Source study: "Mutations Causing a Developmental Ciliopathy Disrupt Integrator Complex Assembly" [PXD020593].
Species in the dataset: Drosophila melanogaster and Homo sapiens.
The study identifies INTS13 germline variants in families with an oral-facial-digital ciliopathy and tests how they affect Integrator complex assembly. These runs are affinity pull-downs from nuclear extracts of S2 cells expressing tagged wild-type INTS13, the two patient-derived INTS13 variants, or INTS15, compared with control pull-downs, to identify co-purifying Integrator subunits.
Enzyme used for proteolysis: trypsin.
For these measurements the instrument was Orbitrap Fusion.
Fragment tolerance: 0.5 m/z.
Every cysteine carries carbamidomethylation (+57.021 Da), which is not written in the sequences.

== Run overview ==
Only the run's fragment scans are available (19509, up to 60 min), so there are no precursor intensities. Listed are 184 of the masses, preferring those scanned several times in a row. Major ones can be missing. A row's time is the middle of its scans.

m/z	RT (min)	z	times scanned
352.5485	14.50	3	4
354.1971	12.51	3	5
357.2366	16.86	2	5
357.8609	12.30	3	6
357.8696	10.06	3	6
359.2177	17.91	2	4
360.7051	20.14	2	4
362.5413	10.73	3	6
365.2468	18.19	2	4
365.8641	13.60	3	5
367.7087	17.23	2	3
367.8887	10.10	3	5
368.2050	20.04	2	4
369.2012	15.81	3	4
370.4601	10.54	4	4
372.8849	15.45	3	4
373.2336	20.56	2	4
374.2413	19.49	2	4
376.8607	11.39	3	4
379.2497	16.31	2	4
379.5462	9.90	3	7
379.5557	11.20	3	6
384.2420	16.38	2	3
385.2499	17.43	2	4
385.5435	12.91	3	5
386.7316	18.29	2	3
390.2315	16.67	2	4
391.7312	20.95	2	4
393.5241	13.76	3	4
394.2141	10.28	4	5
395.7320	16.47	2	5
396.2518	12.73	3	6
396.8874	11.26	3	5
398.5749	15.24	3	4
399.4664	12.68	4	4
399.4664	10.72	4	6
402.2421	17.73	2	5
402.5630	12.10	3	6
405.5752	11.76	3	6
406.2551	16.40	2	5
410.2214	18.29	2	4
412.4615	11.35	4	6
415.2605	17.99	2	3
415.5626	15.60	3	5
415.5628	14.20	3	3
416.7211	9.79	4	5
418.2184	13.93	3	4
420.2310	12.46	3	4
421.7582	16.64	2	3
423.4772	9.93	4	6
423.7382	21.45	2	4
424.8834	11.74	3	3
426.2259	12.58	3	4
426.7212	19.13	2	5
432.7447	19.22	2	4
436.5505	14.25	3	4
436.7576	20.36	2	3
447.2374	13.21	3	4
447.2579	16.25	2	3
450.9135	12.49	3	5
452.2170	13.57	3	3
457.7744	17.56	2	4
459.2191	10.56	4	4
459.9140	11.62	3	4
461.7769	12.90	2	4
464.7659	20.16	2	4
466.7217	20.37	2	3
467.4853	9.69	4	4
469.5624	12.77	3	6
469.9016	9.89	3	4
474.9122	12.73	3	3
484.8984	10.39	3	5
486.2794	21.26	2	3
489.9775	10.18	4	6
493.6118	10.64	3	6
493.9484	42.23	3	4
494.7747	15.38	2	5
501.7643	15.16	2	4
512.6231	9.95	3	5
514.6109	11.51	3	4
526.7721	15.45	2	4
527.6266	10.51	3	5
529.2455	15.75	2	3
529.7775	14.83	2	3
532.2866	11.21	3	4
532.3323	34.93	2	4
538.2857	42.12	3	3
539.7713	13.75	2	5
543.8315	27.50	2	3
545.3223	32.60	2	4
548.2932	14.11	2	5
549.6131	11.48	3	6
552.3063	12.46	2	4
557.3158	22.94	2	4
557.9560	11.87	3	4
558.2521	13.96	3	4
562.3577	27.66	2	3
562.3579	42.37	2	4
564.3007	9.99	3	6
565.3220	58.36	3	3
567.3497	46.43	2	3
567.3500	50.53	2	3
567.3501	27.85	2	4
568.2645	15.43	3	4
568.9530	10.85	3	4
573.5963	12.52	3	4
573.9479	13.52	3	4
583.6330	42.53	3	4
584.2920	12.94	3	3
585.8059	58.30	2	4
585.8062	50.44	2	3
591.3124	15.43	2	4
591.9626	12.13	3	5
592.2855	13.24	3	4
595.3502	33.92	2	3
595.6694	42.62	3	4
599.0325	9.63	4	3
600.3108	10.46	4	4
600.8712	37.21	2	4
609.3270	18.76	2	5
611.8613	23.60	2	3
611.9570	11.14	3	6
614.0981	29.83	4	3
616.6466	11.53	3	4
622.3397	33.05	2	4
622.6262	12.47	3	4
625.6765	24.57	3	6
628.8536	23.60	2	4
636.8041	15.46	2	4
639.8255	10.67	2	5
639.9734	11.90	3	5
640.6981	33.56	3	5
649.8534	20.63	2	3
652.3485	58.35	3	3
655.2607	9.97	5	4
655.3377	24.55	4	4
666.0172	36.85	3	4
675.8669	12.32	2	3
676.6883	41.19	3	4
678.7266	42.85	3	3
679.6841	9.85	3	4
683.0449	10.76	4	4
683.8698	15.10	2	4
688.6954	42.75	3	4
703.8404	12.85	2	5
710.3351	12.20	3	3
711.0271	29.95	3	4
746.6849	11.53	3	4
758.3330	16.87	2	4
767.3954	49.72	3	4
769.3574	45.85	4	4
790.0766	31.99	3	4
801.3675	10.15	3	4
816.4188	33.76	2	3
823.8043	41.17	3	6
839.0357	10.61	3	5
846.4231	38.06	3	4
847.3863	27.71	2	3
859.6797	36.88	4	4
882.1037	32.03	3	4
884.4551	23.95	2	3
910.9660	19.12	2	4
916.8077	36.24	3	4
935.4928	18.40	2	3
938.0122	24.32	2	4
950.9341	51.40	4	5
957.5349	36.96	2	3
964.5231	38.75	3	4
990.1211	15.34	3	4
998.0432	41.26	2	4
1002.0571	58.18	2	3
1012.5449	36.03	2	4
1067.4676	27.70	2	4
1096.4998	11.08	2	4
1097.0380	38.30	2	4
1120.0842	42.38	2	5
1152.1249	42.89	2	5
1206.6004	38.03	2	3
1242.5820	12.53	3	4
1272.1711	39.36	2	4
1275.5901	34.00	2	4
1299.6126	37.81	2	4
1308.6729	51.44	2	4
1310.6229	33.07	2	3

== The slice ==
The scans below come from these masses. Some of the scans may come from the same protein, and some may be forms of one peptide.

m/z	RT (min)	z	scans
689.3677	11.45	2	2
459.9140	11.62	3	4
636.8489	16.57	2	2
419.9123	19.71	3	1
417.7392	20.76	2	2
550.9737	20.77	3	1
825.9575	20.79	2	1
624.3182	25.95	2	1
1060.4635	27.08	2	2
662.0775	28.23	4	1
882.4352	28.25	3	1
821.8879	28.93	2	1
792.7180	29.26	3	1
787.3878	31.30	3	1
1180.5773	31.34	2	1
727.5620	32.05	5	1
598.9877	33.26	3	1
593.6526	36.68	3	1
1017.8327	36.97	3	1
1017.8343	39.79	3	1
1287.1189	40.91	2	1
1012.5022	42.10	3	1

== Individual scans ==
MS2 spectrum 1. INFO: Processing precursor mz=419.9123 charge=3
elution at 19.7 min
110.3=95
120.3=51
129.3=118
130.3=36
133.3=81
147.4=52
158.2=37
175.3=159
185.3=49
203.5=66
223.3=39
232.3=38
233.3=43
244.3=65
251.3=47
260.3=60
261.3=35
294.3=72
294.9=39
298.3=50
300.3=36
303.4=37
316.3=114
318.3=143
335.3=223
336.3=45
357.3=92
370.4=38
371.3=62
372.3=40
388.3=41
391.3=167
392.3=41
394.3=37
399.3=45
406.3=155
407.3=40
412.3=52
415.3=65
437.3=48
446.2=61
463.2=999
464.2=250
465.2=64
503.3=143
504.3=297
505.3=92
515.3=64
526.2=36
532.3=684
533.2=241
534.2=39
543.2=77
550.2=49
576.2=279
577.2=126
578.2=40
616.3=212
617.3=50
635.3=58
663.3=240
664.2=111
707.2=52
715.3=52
Interpreted peaks: 388.3 (y3), 503.3 (y4), 616.3 (y5), 715.3 (y6), 412.3 (b4), 543.2 (b5), 617.3 (y5 iso1)
Peptide call: KVPSMVLDQLK, probability 0.90

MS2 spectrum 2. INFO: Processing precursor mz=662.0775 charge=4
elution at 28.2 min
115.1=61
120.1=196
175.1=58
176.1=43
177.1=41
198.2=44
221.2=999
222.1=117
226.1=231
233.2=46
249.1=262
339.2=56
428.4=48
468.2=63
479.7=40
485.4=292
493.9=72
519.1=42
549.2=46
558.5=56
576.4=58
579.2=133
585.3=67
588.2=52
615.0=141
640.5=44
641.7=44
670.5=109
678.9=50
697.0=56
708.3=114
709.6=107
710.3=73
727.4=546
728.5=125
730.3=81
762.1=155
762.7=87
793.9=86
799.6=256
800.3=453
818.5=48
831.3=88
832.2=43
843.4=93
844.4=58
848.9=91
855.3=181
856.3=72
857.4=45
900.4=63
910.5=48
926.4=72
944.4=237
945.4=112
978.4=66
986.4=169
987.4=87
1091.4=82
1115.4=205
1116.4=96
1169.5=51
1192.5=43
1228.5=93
Interpreted peaks: 175.1 (y1), 579.2 (y4), 708.3 (y5), 855.3 (y6), 986.4 (y7), 493.9 (y7^2+), 1115.4 (y8), 1228.5 (y9), 615.0 (y9^2+), 678.9 (y10^2+), 727.4 (y11^2+), 485.4 (y11^3+), 762.1 (y18^3+), 799.6 (y19^3+), 848.9 (y20^3+), 249.1 (b2), 978.4 (b8), 1091.4 (b9), 1192.5 (b10), 709.6 (b12^2+), 221.2 (a2), 120.1 (Imm-F), 856.3 (y6 iso1), 987.4 (y7 iso1), 1116.4 (y8 iso1)
Peptide call: TFLSEREDLTPQIEMFEFKER, probability 0.99

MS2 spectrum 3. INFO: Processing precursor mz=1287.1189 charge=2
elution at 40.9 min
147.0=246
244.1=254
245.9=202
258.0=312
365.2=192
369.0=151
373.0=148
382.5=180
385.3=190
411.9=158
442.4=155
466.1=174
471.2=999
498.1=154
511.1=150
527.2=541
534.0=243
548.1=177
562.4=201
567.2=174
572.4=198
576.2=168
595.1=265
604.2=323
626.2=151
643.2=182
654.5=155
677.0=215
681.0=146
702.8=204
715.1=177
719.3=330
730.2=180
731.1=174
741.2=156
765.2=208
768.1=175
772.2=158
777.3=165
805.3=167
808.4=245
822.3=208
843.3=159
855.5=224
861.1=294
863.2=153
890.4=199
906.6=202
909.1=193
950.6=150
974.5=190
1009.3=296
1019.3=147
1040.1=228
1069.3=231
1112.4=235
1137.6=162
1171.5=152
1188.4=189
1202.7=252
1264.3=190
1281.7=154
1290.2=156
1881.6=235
Interpreted peaks: 245.9 (y2), 471.2 (y4), 643.2 (y6), 730.2 (y7), 843.3 (y8), 1881.6 (y16), 1019.3 (b9), 1264.3 (y11-NH3 or a11)
Peptide call: IFNSMVDIVCLCMFLSATPQAR, probability 0.90

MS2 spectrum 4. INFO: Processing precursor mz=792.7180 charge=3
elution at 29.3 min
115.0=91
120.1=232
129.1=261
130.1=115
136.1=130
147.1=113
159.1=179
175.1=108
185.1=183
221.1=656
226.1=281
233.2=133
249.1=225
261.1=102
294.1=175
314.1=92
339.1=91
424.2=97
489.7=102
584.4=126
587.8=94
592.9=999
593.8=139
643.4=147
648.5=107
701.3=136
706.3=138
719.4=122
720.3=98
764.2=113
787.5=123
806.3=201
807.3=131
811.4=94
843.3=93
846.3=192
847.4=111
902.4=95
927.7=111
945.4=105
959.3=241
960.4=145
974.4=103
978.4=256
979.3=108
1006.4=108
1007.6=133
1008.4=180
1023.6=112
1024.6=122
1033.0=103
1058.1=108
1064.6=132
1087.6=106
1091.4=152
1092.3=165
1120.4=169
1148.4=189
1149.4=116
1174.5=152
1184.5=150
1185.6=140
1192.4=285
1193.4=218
Against scan 2, this peptide measures about 269.15 Da lighter. The peaks in common include that scan's b2, b8, b9 and b10. Shifted by that mass, divided by the ion's charge: that scan's y8 to 846.3 (y6 here), y9 to 959.3 (y7 here), y11^2+ to 592.9 (y9^2+ here).
Interpreted peaks: 147.1 (y1), 294.1 (y2), 846.3 (y6), 959.3 (y7), 1087.6 (y8), 1184.5 (y9), 592.9 (y9^2+), 1064.6 (y17^2+), 249.1 (b2), 978.4 (b8), 489.7 (b8^2+), 1091.4 (b9), 1192.4 (b10), 129.1 (y1-H2O), 587.8 (b10-H2O^2+), 1033.0 (b17-H2O^2+), 221.1 (a2), 643.4 (y10^2+ or y15^3+), 120.1 (Imm-F), 847.4 (y6 iso1), 979.3 (b8 iso1), 1185.6 (y9 iso1), 1193.4 (b10 iso1)
Peptide call: TFLSEREDLTPQIEM[Oxidation]FEFK, probability 0.99

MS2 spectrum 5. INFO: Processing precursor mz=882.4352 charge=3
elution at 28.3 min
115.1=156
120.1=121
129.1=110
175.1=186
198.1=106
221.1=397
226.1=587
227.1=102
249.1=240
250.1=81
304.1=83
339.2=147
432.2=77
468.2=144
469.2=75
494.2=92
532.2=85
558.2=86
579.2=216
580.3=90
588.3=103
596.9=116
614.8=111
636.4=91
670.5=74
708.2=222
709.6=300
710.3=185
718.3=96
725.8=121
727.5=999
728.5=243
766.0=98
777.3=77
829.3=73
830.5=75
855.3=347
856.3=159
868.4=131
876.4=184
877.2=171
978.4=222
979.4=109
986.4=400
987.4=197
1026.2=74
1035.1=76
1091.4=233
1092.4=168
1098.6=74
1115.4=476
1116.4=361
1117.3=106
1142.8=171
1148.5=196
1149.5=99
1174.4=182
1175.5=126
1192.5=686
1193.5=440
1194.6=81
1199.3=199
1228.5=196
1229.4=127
The same neutral mass as scan 2, in a different charge state and at about the same time. Shared peaks include that scan's y4, y5, y6, y7, y8, y9, y9^2+ and y11^2+.
Interpreted peaks: 175.1 (y1), 304.1 (y2), 432.2 (y3), 579.2 (y4), 708.2 (y5), 855.3 (y6), 986.4 (y7), 1115.4 (y8), 558.2 (y8^2+), 1228.5 (y9), 614.8 (y9^2+), 727.5 (y11^2+), 1142.8 (y18^2+), 1199.3 (y19^2+), 249.1 (b2), 978.4 (b8), 1091.4 (b9), 1192.5 (b10), 596.9 (b10^2+), 709.6 (b12^2+), 766.0 (b13^2+), 830.5 (b14^2+), 670.5 (y10-NH3^2+), 718.3 (y11-H2O^2+), 636.4 (b11-H2O^2+), 221.1 (a2), 876.4 (parent-H2O^3+), 120.1 (Imm-F), 580.3 (y4 iso1), 856.3 (y6 iso1), 979.4 (b8 iso1), 987.4 (y7 iso1), 1092.4 (b9 iso1), 1116.4 (y8 iso1), 1193.5 (b10 iso1), 1229.4 (y9 iso1)
Peptide call: TFLSEREDLTPQIEMFEFKER, probability 0.99

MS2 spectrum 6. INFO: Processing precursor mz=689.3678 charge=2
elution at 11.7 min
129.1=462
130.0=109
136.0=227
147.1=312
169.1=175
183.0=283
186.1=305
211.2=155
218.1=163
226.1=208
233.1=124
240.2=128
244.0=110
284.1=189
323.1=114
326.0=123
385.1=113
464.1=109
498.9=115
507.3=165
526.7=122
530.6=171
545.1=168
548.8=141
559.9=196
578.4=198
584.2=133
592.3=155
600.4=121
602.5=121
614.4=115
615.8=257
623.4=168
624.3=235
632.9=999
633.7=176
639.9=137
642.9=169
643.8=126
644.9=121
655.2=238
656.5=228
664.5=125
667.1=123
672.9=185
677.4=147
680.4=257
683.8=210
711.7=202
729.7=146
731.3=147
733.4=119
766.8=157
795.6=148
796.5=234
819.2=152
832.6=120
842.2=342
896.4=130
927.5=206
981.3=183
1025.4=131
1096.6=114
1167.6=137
Interpreted peaks: 147.1 (y1), 284.1 (y2), 733.4 (y6), 896.4 (y7), 1025.4 (y8), 1096.6 (y9), 548.8 (y9^2+), 1167.6 (y10), 584.2 (y10^2+), 632.9 (y11^2+), 211.2 (b2), 981.3 (b9), 129.1 (y1-H2O), 464.1 (b5-H2O), 183.0 (a2), 680.4 (parent-H2O^2+), 136.0 (Imm-Y)
Peptide call: IPAAEYHQALHK, probability 0.99

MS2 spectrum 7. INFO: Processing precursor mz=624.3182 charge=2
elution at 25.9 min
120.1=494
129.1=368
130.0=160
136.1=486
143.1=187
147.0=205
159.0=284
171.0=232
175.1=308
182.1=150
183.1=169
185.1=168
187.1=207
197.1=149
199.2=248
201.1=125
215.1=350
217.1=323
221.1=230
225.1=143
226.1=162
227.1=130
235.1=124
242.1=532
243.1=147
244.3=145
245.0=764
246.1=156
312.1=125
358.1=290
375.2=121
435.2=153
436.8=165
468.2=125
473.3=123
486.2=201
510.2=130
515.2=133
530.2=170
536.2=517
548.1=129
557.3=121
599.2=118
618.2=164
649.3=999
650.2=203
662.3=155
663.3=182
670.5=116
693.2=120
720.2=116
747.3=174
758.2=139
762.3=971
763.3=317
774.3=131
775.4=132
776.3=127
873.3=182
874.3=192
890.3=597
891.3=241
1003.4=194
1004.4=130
Interpreted peaks: 175.1 (y1), 435.2 (y3), 536.2 (y4), 649.3 (y5), 762.3 (y6), 890.3 (y7), 1003.4 (y8), 245.0 (b2), 358.1 (b3), 486.2 (b4), 599.2 (b5), 468.2 (b4-H2O), 217.1 (a2), 650.2 (y5 iso1), 763.3 (y6 iso1), 891.3 (y7 iso1), 1004.4 (y8 iso1)
Peptide call: DELQIITMER, probability 0.99

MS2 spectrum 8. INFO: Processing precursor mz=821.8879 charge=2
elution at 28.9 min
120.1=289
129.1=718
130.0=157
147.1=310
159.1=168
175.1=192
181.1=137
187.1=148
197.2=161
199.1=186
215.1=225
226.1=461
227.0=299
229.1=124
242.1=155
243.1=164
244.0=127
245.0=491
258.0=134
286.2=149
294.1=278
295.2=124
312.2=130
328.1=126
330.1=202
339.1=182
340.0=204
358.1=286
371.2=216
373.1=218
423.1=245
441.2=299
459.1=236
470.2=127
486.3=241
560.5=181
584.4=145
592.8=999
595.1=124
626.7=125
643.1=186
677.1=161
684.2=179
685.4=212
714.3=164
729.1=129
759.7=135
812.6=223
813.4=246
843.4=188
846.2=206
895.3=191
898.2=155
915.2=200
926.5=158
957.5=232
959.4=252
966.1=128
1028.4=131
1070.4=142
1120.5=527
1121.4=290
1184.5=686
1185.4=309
Against scan 4, this peptide measures about 733.37 Da lighter. Shared peaks include that scan's y1, y2, y6, y7, y9 and y9^2+. Moved by the same mass: scan 4's b8 to 245.0 (b2 here), b9 to 358.1 (b3 here), b10 to 459.1 (b4 here).
Interpreted peaks: 147.1 (y1), 294.1 (y2), 423.1 (y3), 846.2 (y6), 959.4 (y7), 1184.5 (y9), 592.8 (y9^2+), 245.0 (b2), 358.1 (b3), 459.1 (b4), 684.2 (b6), 926.5 (b8), 129.1 (y1-H2O), 1070.4 (y8-NH3), 340.0 (b3-H2O), 441.2 (b4-H2O), 330.1 (a3), 120.1 (Imm-F), 1185.4 (y9 iso1)
Peptide call: EDLTPQIEM[Oxidation]FEFK, probability 0.99

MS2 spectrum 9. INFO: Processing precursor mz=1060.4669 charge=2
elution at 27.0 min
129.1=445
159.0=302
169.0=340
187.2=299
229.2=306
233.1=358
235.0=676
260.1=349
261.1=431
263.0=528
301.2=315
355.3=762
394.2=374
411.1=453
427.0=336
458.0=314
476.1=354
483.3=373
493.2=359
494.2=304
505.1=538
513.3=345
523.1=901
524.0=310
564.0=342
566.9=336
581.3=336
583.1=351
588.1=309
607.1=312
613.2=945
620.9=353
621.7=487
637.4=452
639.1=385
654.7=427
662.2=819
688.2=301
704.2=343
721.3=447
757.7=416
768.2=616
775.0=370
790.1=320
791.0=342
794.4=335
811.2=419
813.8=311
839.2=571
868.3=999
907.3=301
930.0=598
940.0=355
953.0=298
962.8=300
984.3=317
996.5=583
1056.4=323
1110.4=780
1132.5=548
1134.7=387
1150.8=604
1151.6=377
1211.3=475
Interpreted peaks: 493.2 (y5), 607.1 (y6), 721.3 (y7), 868.3 (y8), 996.5 (y9), 1110.4 (y10), 1211.3 (y11), 263.0 (b2), 394.2 (b3), 523.1 (b4), 505.1 (b4-H2O), 235.0 (a2), 524.0 (b4 iso1)
Peptide call: MMMEICITNQFNNSSATK, probability 0.99

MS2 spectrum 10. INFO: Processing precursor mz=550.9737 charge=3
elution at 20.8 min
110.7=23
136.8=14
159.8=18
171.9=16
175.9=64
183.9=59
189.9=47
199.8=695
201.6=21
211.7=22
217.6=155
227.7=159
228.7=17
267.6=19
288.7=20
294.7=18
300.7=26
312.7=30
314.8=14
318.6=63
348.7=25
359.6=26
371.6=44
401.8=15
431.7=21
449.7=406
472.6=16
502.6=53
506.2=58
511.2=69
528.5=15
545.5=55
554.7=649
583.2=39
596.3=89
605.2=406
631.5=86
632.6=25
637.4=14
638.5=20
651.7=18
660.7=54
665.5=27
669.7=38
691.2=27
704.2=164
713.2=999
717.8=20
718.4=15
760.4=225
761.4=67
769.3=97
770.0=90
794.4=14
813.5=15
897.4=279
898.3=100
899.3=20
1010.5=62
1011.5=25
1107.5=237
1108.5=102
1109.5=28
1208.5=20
Interpreted peaks: 631.5 (y5), 760.4 (y6), 897.4 (y7), 449.7 (y7^2+), 1010.5 (y8), 1107.5 (y9), 554.7 (y9^2+), 605.2 (y10^2+), 669.7 (y11^2+), 713.2 (y12^2+), 769.3 (y13^2+), 596.3 (y10-NH3^2+ or y10-H2O^2+), 704.2 (y12-H2O^2+ or y12-NH3^2+), 632.6 (y5 iso1), 761.4 (y6 iso1), 898.3 (y7 iso1), 1011.5 (y8 iso1), 1108.5 (y9 iso1)
Peptide call: IISETPIHEETLLR, probability 0.99

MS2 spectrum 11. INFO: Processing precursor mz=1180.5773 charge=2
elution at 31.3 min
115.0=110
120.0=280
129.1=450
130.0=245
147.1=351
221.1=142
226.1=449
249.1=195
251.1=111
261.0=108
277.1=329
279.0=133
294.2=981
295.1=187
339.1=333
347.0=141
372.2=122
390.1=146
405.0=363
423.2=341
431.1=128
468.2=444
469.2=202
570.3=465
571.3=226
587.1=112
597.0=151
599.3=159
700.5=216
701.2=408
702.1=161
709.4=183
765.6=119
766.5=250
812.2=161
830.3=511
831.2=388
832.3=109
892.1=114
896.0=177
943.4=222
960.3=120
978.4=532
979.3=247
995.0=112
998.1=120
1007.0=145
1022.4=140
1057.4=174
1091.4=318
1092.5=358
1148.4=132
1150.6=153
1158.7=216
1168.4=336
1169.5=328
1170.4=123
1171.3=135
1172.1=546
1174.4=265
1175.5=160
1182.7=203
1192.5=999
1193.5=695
Compared with scan 4, this peptide measures about 15.99 Da lighter. Shared peaks include scan 4's b2, b8, b9, b10, y1 and y2. Shifted by that mass: scan 4's y6 to 830.3, y7 to 943.4, y9 to 1168.4.
Interpreted peaks: 147.1 (y1), 294.2 (y2), 423.2 (y3), 570.3 (y4), 701.2 (y5), 830.3 (y6), 943.4 (y7), 1168.4 (y9), 892.1 (y14^2+), 249.1 (b2), 978.4 (b8), 1091.4 (b9), 1192.5 (b10), 597.0 (b10^2+), 709.4 (b12^2+), 896.0 (b15^2+), 129.1 (y1-H2O), 277.1 (y2-NH3), 431.1 (b4-H2O), 960.3 (b8-H2O), 1174.4 (b10-H2O), 221.1 (a2), 120.0 (Imm-F), 571.3 (y4 iso1), 702.1 (y5 iso1), 979.3 (b8 iso1), 1193.5 (b10 iso1)
Peptide call: TFLSEREDLTPQIEMFEFK, probability 0.99

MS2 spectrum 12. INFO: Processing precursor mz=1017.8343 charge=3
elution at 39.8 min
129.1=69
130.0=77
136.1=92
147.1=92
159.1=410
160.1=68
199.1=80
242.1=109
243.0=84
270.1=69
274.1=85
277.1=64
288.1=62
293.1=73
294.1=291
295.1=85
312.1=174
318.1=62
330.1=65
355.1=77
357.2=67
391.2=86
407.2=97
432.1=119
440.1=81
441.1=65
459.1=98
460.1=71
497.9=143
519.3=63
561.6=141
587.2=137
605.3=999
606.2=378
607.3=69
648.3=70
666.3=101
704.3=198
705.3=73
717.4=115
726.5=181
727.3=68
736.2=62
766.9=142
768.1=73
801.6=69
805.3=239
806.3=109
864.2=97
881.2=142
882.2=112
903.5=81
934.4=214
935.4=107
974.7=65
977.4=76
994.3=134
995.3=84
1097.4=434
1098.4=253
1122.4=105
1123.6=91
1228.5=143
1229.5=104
Interpreted peaks: 147.1 (y1), 294.1 (y2), 407.2 (y3), 605.3 (y5), 704.3 (y6), 805.3 (y7), 934.4 (y8), 1097.4 (y9), 1228.5 (y10), 391.2 (b3), 519.3 (b4), 666.3 (b5), 881.2 (b7), 994.3 (b8), 1122.4 (b9), 726.5 (b12^2+), 129.1 (y1-H2O), 130.0 (y1-NH3), 587.2 (y5-H2O), 736.2 (b6-NH3), 864.2 (b7-NH3), 977.4 (b8-NH3), 717.4 (b12-H2O^2+), 766.9 (b13-H2O^2+), 903.5 (b15-H2O^2+), 136.1 (Imm-Y), 159.1 (Imm-W), 606.2 (y5 iso1), 705.3 (y6 iso1), 806.3 (y7 iso1), 935.4 (y8 iso1), 995.3 (b8 iso1), 1098.4 (y9 iso1), 1123.6 (b9 iso1), 1229.5 (y10 iso1)
Peptide call: LYNQM[Oxidation]SQIQLDTVSWMYETVPTLFK, probability 0.99

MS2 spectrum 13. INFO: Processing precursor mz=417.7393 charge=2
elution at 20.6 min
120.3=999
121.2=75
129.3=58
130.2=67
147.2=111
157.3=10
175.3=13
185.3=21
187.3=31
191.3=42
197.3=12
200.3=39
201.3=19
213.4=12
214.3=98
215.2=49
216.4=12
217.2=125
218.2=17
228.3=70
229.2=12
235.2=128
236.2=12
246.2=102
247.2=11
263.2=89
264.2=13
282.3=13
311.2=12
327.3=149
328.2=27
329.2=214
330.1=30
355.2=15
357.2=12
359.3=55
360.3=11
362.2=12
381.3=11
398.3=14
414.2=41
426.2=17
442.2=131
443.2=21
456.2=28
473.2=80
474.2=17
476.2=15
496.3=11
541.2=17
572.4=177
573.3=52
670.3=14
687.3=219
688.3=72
Interpreted peaks: 147.2 (y1), 246.2 (y2), 359.3 (y3), 473.2 (y4), 572.4 (y5), 687.3 (y6), 263.2 (b2), 228.3 (y2-H2O), 456.2 (y4-NH3), 235.2 (a2), 360.3 (y3 iso1), 474.2 (y4 iso1), 573.3 (y5 iso1)
Peptide call: FDVNLVK, probability 0.99

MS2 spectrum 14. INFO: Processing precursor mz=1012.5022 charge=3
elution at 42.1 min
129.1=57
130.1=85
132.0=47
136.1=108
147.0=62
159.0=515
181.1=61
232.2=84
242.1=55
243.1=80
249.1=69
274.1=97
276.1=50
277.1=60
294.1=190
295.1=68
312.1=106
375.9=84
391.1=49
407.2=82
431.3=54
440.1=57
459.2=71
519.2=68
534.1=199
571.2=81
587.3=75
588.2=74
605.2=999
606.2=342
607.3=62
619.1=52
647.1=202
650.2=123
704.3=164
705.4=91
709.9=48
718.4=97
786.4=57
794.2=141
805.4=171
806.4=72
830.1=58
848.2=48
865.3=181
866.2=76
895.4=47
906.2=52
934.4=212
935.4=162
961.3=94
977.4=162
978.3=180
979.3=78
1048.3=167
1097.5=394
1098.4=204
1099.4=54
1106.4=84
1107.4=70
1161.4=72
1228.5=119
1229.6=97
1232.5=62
Relative to scan 12, the neutral mass is about 16.00 Da lighter. The peaks in common include scan 12's y2, y3, y5, y6, y7, y8, y9 and y10. Shifted by that mass, divided by the ion's charge: that scan's b5 to 650.2, b7 to 865.3, b8 to 978.3, b9 to 1106.4, b12^2+ to 718.4.
Interpreted peaks: 147.0 (y1), 294.1 (y2), 407.2 (y3), 605.2 (y5), 704.3 (y6), 805.4 (y7), 934.4 (y8), 1097.5 (y9), 1228.5 (y10), 391.1 (b3), 519.2 (b4), 650.2 (b5), 865.3 (b7), 978.3 (b8), 1106.4 (b9), 718.4 (b12^2+), 276.1 (y2-H2O), 587.3 (y5-H2O), 848.2 (b7-NH3), 895.4 (b15-H2O^2+), 249.1 (a2), 136.1 (Imm-Y), 159.0 (Imm-W), 606.2 (y5 iso1), 705.4 (y6 iso1), 806.4 (y7 iso1), 866.2 (b7 iso1), 935.4 (y8 iso1), 979.3 (b8 iso1), 1098.4 (y9 iso1), 1107.4 (b9 iso1), 1229.6 (y10 iso1)
Peptide call: LYNQMSQIQLDTVSWMYETVPTLFK, probability 0.99

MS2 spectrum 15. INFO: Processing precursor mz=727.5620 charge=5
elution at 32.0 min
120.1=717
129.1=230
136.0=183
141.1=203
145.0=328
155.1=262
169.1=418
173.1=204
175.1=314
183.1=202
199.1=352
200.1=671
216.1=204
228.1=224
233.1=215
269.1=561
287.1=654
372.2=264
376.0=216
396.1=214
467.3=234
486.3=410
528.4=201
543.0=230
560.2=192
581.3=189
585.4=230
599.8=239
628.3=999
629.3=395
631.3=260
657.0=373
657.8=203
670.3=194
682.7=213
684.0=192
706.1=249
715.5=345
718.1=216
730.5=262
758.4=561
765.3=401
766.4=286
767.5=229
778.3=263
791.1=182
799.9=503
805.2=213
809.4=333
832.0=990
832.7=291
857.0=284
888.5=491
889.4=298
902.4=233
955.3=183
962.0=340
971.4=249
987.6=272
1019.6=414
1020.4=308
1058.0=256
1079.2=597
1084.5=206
Interpreted peaks: 175.1 (y1), 628.3 (y5), 765.3 (y6), 902.4 (y7), 758.4 (y12^2+), 832.0 (y13^2+), 888.5 (y14^2+), 962.0 (y15^2+), 1019.6 (y16^2+), 1079.2 (y27^3+), 173.1 (b2), 287.1 (b3), 155.1 (b2-H2O), 269.1 (b3-H2O), 778.3 (b8-NH3), 145.0 (a2), 372.2 (a4), 120.1 (Imm-F), 136.0 (Imm-Y), 629.3 (y5 iso1)
Peptide call: ATNIPAVQANKFDIIDFLFSM[Oxidation]SEYHHPENIR, probability 0.90

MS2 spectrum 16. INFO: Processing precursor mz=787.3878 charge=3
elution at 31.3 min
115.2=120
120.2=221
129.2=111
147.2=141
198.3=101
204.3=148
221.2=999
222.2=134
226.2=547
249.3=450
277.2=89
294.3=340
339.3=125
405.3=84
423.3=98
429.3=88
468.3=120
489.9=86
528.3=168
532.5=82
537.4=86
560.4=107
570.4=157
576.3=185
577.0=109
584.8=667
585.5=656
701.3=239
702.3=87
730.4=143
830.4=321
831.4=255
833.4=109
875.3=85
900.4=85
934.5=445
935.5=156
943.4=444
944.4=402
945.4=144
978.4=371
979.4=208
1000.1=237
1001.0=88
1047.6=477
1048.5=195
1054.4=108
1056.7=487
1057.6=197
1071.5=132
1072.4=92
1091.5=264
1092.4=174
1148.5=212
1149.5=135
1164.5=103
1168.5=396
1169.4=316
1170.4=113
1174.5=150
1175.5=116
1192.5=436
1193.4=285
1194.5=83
The same neutral mass as scan 11, in a different charge state and at about the same time. Shared peaks include scan 11's b9, b10, y2, y4, y5, y6, y7 and y9.
Interpreted peaks: 294.3 (y2), 570.4 (y4), 701.3 (y5), 830.4 (y6), 943.4 (y7), 1071.5 (y8), 1168.5 (y9), 584.8 (y9^2+), 1000.1 (y16^2+), 1056.7 (y17^2+), 978.4 (b8), 489.9 (b8^2+), 1091.5 (b9), 1192.5 (b10), 1054.4 (y8-NH3), 1047.6 (y17-H2O^2+), 537.4 (b9-H2O^2+), 702.3 (y5 iso1), 979.4 (b8 iso1), 1072.4 (y8 iso1), 1092.4 (b9 iso1), 1169.4 (y9 iso1), 1193.4 (b10 iso1)
Peptide call: TFLSEREDLTPQIEMFEFK, probability 0.99

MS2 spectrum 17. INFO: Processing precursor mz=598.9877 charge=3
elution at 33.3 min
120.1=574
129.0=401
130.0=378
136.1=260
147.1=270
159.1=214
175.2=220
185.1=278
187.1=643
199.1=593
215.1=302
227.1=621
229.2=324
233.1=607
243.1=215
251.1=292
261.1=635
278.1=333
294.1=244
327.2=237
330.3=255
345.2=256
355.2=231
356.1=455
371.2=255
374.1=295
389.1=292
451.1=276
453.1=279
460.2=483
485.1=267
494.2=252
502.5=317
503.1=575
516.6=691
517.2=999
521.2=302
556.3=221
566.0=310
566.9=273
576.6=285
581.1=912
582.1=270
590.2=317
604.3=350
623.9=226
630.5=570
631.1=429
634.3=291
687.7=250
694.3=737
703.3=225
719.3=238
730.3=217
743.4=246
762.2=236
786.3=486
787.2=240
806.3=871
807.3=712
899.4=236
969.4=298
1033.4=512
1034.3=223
Interpreted peaks: 147.1 (y1), 294.1 (y2), 494.2 (y4), 581.1 (y5), 694.3 (y6), 1033.4 (y9), 517.2 (y9^2+), 374.1 (b3), 521.2 (b4), 634.3 (b5), 762.2 (b6), 129.0 (y1-H2O), 503.1 (b4-H2O), 120.1 (Imm-F), 582.1 (y5 iso1), 1034.3 (y9 iso1)
Peptide call: EMIFLQPEILSTVM[Oxidation]K, probability 0.90

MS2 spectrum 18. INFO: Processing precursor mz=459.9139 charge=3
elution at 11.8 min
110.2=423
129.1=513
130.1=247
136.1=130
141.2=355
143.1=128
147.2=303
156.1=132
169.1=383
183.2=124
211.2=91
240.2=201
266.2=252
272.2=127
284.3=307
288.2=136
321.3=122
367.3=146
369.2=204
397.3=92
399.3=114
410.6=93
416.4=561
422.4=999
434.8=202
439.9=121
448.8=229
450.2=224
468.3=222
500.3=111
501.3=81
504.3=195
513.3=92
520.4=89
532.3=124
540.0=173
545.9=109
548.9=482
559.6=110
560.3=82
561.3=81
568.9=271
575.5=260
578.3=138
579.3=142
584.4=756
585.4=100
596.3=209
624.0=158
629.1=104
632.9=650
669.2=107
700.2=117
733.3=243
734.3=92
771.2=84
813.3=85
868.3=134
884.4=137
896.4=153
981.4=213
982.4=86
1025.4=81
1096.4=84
Same neutral mass as scan 6, at another charge and at about the same time. Shared peaks include scan 6's y2, y6, y7, y8, y9, y9^2+, y10^2+ and y11^2+.
Interpreted peaks: 147.2 (y1), 284.3 (y2), 397.3 (y3), 468.3 (y4), 596.3 (y5), 733.3 (y6), 367.3 (y6^2+), 896.4 (y7), 448.8 (y7^2+), 1025.4 (y8), 513.3 (y8^2+), 1096.4 (y9), 548.9 (y9^2+), 584.4 (y10^2+), 632.9 (y11^2+), 422.4 (y11^3+), 211.2 (b2), 981.4 (b9), 129.1 (y1-H2O), 266.2 (y2-H2O), 450.2 (y4-H2O), 578.3 (y5-H2O), 579.3 (y5-NH3), 183.2 (a2), 110.2 (Imm-H), 136.1 (Imm-Y), 734.3 (y6 iso1), 982.4 (b9 iso1)
Peptide call: IPAAEYHQALHK, probability 0.99

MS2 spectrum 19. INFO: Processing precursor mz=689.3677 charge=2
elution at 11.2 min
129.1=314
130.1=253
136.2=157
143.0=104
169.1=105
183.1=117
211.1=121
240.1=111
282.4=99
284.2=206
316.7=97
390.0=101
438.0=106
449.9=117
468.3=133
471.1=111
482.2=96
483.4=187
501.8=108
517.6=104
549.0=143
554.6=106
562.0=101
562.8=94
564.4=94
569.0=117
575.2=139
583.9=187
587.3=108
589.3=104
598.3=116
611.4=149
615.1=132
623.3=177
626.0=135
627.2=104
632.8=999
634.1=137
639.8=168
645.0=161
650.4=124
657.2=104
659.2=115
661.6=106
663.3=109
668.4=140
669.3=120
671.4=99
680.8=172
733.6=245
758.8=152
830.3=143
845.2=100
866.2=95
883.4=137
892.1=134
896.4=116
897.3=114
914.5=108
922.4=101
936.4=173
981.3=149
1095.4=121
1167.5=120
Same precursor as scan 6 and at about the same time. Shared peaks include that scan's b2, b9, y2, y7, y9^2+, y10 and y11^2+.
Interpreted peaks: 284.2 (y2), 468.3 (y4), 896.4 (y7), 549.0 (y9^2+), 1167.5 (y10), 632.8 (y11^2+), 211.1 (b2), 482.2 (b5), 981.3 (b9), 129.1 (y1-H2O), 627.2 (b6-H2O), 183.1 (a2), 136.2 (Imm-Y)
Peptide call: IPAAEYHQALHK, probability 0.99

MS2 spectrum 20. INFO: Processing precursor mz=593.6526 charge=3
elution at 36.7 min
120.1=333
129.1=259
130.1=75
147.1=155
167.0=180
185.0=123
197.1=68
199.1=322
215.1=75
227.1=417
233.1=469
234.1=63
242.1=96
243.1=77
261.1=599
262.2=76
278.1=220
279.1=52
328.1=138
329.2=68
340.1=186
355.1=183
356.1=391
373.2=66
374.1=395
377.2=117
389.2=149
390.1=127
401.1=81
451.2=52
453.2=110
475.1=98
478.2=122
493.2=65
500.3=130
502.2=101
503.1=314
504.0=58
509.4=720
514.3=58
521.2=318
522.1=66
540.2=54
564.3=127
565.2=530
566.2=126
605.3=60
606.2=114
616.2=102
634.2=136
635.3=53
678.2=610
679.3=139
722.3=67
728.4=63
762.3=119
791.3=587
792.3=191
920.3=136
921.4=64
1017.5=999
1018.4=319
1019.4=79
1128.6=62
Against scan 17, this peptide measures about 16.01 Da lighter. The peaks in common include that scan's b3, b4, b5, b6 and y1. Shifted by that mass: that scan's y2 to 278.1, y4 to 478.2, y5 to 565.2, y6 to 678.2, y9 to 1017.5.
Interpreted peaks: 147.1 (y1), 278.1 (y2), 377.2 (y3), 478.2 (y4), 565.2 (y5), 678.2 (y6), 791.3 (y7), 920.3 (y8), 1017.5 (y9), 509.4 (y9^2+), 374.1 (b3), 521.2 (b4), 634.2 (b5), 762.3 (b6), 129.1 (y1-H2O), 500.3 (y9-H2O^2+), 1128.6 (y10-NH3), 564.3 (y10-H2O^2+), 356.1 (b3-H2O), 503.1 (b4-H2O), 616.2 (b5-H2O), 233.1 (a2), 493.2 (a4), 120.1 (Imm-F), 504.0 (b4-H2O iso1), 522.1 (b4 iso1), 566.2 (y5 iso1), 635.3 (b5 iso1), 679.3 (y6 iso1), 792.3 (y7 iso1), 921.4 (y8 iso1), 1018.4 (y9 iso1)
Peptide call: EMIFLQPEILSTVMK, probability 0.99

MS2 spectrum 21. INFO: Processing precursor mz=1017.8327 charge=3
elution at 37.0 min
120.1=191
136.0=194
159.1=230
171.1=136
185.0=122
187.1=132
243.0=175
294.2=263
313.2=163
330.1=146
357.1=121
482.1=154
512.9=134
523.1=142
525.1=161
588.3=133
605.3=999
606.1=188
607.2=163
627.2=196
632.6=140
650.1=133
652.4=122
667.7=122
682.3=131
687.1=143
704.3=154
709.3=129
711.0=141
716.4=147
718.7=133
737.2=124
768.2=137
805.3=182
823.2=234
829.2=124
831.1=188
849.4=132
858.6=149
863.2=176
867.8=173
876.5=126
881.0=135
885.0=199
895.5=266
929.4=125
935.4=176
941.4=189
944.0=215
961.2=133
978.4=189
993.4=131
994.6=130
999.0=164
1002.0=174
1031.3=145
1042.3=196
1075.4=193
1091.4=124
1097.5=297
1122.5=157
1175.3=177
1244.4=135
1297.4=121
Same precursor as scan 12, but 3 min earlier. A modification may sit on another residue here, which would move the fragments between the two sites. Recurring here: that scan's y5, y6, y7 and y9.
Interpreted peaks: 605.3 (y5), 704.3 (y6), 805.3 (y7), 1097.5 (y9), 1244.4 (y10), 737.2 (b6), 978.4 (b8), 588.3 (y5-NH3), 895.5 (b15-H2O^2+), 709.3 (b12-H2O^2+ or a6), 120.1 (Imm-F), 136.0 (Imm-Y), 159.1 (Imm-W), 606.1 (y5 iso1)
Peptide call: LYNQMSQIQLDTVSWM[Oxidation]YETVPTLFK, probability 0.70; else LYNQM[Oxidation]SQIQLDTVSWMYETVPTLFK, probability 0.20

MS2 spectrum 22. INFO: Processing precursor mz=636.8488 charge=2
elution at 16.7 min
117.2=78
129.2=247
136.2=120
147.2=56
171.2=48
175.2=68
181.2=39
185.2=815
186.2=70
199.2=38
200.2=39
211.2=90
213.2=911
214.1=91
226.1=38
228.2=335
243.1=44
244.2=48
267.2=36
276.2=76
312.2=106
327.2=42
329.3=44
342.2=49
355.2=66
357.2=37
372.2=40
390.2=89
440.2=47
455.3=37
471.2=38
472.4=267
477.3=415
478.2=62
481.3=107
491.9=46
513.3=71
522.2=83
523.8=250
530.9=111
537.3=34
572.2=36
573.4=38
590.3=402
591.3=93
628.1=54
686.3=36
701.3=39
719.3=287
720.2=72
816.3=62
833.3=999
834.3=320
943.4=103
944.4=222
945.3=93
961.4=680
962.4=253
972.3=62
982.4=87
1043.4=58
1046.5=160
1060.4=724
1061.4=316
Interpreted peaks: 175.2 (y1), 276.2 (y2), 390.2 (y3), 477.3 (y4), 590.3 (y5), 719.3 (y6), 833.3 (y7), 961.4 (y8), 481.3 (y8^2+), 1060.4 (y9), 530.9 (y9^2+), 213.2 (b2), 312.2 (b3), 440.2 (b4), 372.2 (y3-H2O), 572.2 (y5-H2O), 573.4 (y5-NH3), 701.3 (y6-H2O), 816.3 (y7-NH3), 943.4 (y8-H2O), 944.4 (y8-NH3), 472.4 (y8-H2O^2+), 1043.4 (y9-NH3), 537.3 (b5-NH3), 185.2 (a2), 478.2 (y4 iso1), 591.3 (y5 iso1), 720.2 (y6 iso1), 834.3 (y7 iso1), 945.3 (y8-NH3 iso1), 962.4 (y8 iso1), 1061.4 (y9 iso1)
Peptide call: LVVQNELSNTR, probability 0.99

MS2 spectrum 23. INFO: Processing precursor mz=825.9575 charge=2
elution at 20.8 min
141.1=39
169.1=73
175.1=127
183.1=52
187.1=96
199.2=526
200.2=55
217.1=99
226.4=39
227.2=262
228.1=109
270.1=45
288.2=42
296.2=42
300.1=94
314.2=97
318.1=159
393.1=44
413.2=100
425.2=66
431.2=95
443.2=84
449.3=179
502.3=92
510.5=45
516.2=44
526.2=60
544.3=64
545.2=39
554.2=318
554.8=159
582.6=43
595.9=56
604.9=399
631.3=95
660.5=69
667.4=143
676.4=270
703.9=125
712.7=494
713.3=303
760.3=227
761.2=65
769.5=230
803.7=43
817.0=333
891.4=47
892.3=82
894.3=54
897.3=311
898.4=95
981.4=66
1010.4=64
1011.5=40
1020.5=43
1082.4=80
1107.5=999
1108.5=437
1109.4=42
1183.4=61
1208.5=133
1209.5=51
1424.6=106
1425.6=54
The same neutral mass as scan 10, in a different charge state and at about the same time. The peaks in common include that scan's y6, y7, y7^2+, y8, y9, y10^2+, y12^2+ and y13^2+.
Interpreted peaks: 175.1 (y1), 288.2 (y2), 502.3 (y4), 631.3 (y5), 760.3 (y6), 897.3 (y7), 449.3 (y7^2+), 1010.4 (y8), 1107.5 (y9), 554.2 (y9^2+), 1208.5 (y10), 604.9 (y10^2+), 1424.6 (y12), 712.7 (y12^2+), 769.5 (y13^2+), 227.2 (b2), 314.2 (b3), 443.2 (b4), 544.3 (b5), 891.4 (b8), 1020.5 (b9), 270.1 (y2-H2O), 595.9 (y10-H2O^2+), 703.9 (y12-H2O^2+), 296.2 (b3-H2O), 425.2 (b4-H2O), 526.2 (b5-H2O), 199.2 (a2), 516.2 (a5), 817.0 (parent-H2O^2+), 761.2 (y6 iso1), 898.4 (y7 iso1), 1011.5 (y8 iso1), 1108.5 (y9 iso1), 1209.5 (y10 iso1), 1425.6 (y12 iso1)
Peptide call: IISETPIHEETLLR, probability 0.99

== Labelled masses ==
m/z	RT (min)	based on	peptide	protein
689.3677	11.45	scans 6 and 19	IPAAEYHQALHK	IntS1
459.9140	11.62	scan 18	IPAAEYHQALHK	IntS1
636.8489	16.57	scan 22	LVVQNELSNTR	IntS1
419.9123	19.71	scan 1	KVPSMVLDQLK	IntS1
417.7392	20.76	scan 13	FDVNLVK	IntS1
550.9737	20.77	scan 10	IISETPIHEETLLR	IntS1
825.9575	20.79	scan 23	IISETPIHEETLLR	IntS1
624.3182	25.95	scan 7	DELQIITMER	IntS1
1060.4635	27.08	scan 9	MMMEICITNQFNNSSATK	IntS1
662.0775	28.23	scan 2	TFLSEREDLTPQIEMFEFKER	IntS1
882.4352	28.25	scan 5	TFLSEREDLTPQIEMFEFKER	IntS1
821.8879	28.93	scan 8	EDLTPQIEM[Oxidation]FEFK	IntS1
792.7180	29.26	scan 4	TFLSEREDLTPQIEM[Oxidation]FEFK	IntS1
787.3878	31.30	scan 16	TFLSEREDLTPQIEMFEFK	IntS1
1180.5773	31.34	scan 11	TFLSEREDLTPQIEMFEFK	IntS1
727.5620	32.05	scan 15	ATNIPAVQANKFDIIDFLFSM[Oxidation]SEYHHPENIR	IntS1
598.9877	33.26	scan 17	EMIFLQPEILSTVM[Oxidation]K	IntS1
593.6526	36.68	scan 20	EMIFLQPEILSTVMK	IntS1
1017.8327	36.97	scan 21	LYNQMSQIQLDTVSWM[Oxidation]YETVPTLFK (site uncertain)	IntS1
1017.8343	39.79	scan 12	LYNQM[Oxidation]SQIQLDTVSWMYETVPTLFK	IntS1
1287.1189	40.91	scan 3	IFNSMVDIVCLCMFLSATPQAR	IntS1
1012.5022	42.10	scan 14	LYNQMSQIQLDTVSWMYETVPTLFK	IntS1

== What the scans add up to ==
- Scans 1, 2, 3, 4, 5, 6, 7, 8, 9, 10, 11, 12, 13, 14, 15, 16, 17, 18, 19, 20, 21, 22 and 23: 14 peptides of Integrator complex subunit 1 (IntS1, Q9W1C5, Drosophila melanogaster). These scans cover residues 406-431, 485-491, 495-537, 558-594, 622-635, 668-698, 745-772 and 814-824 of its 2053 residues.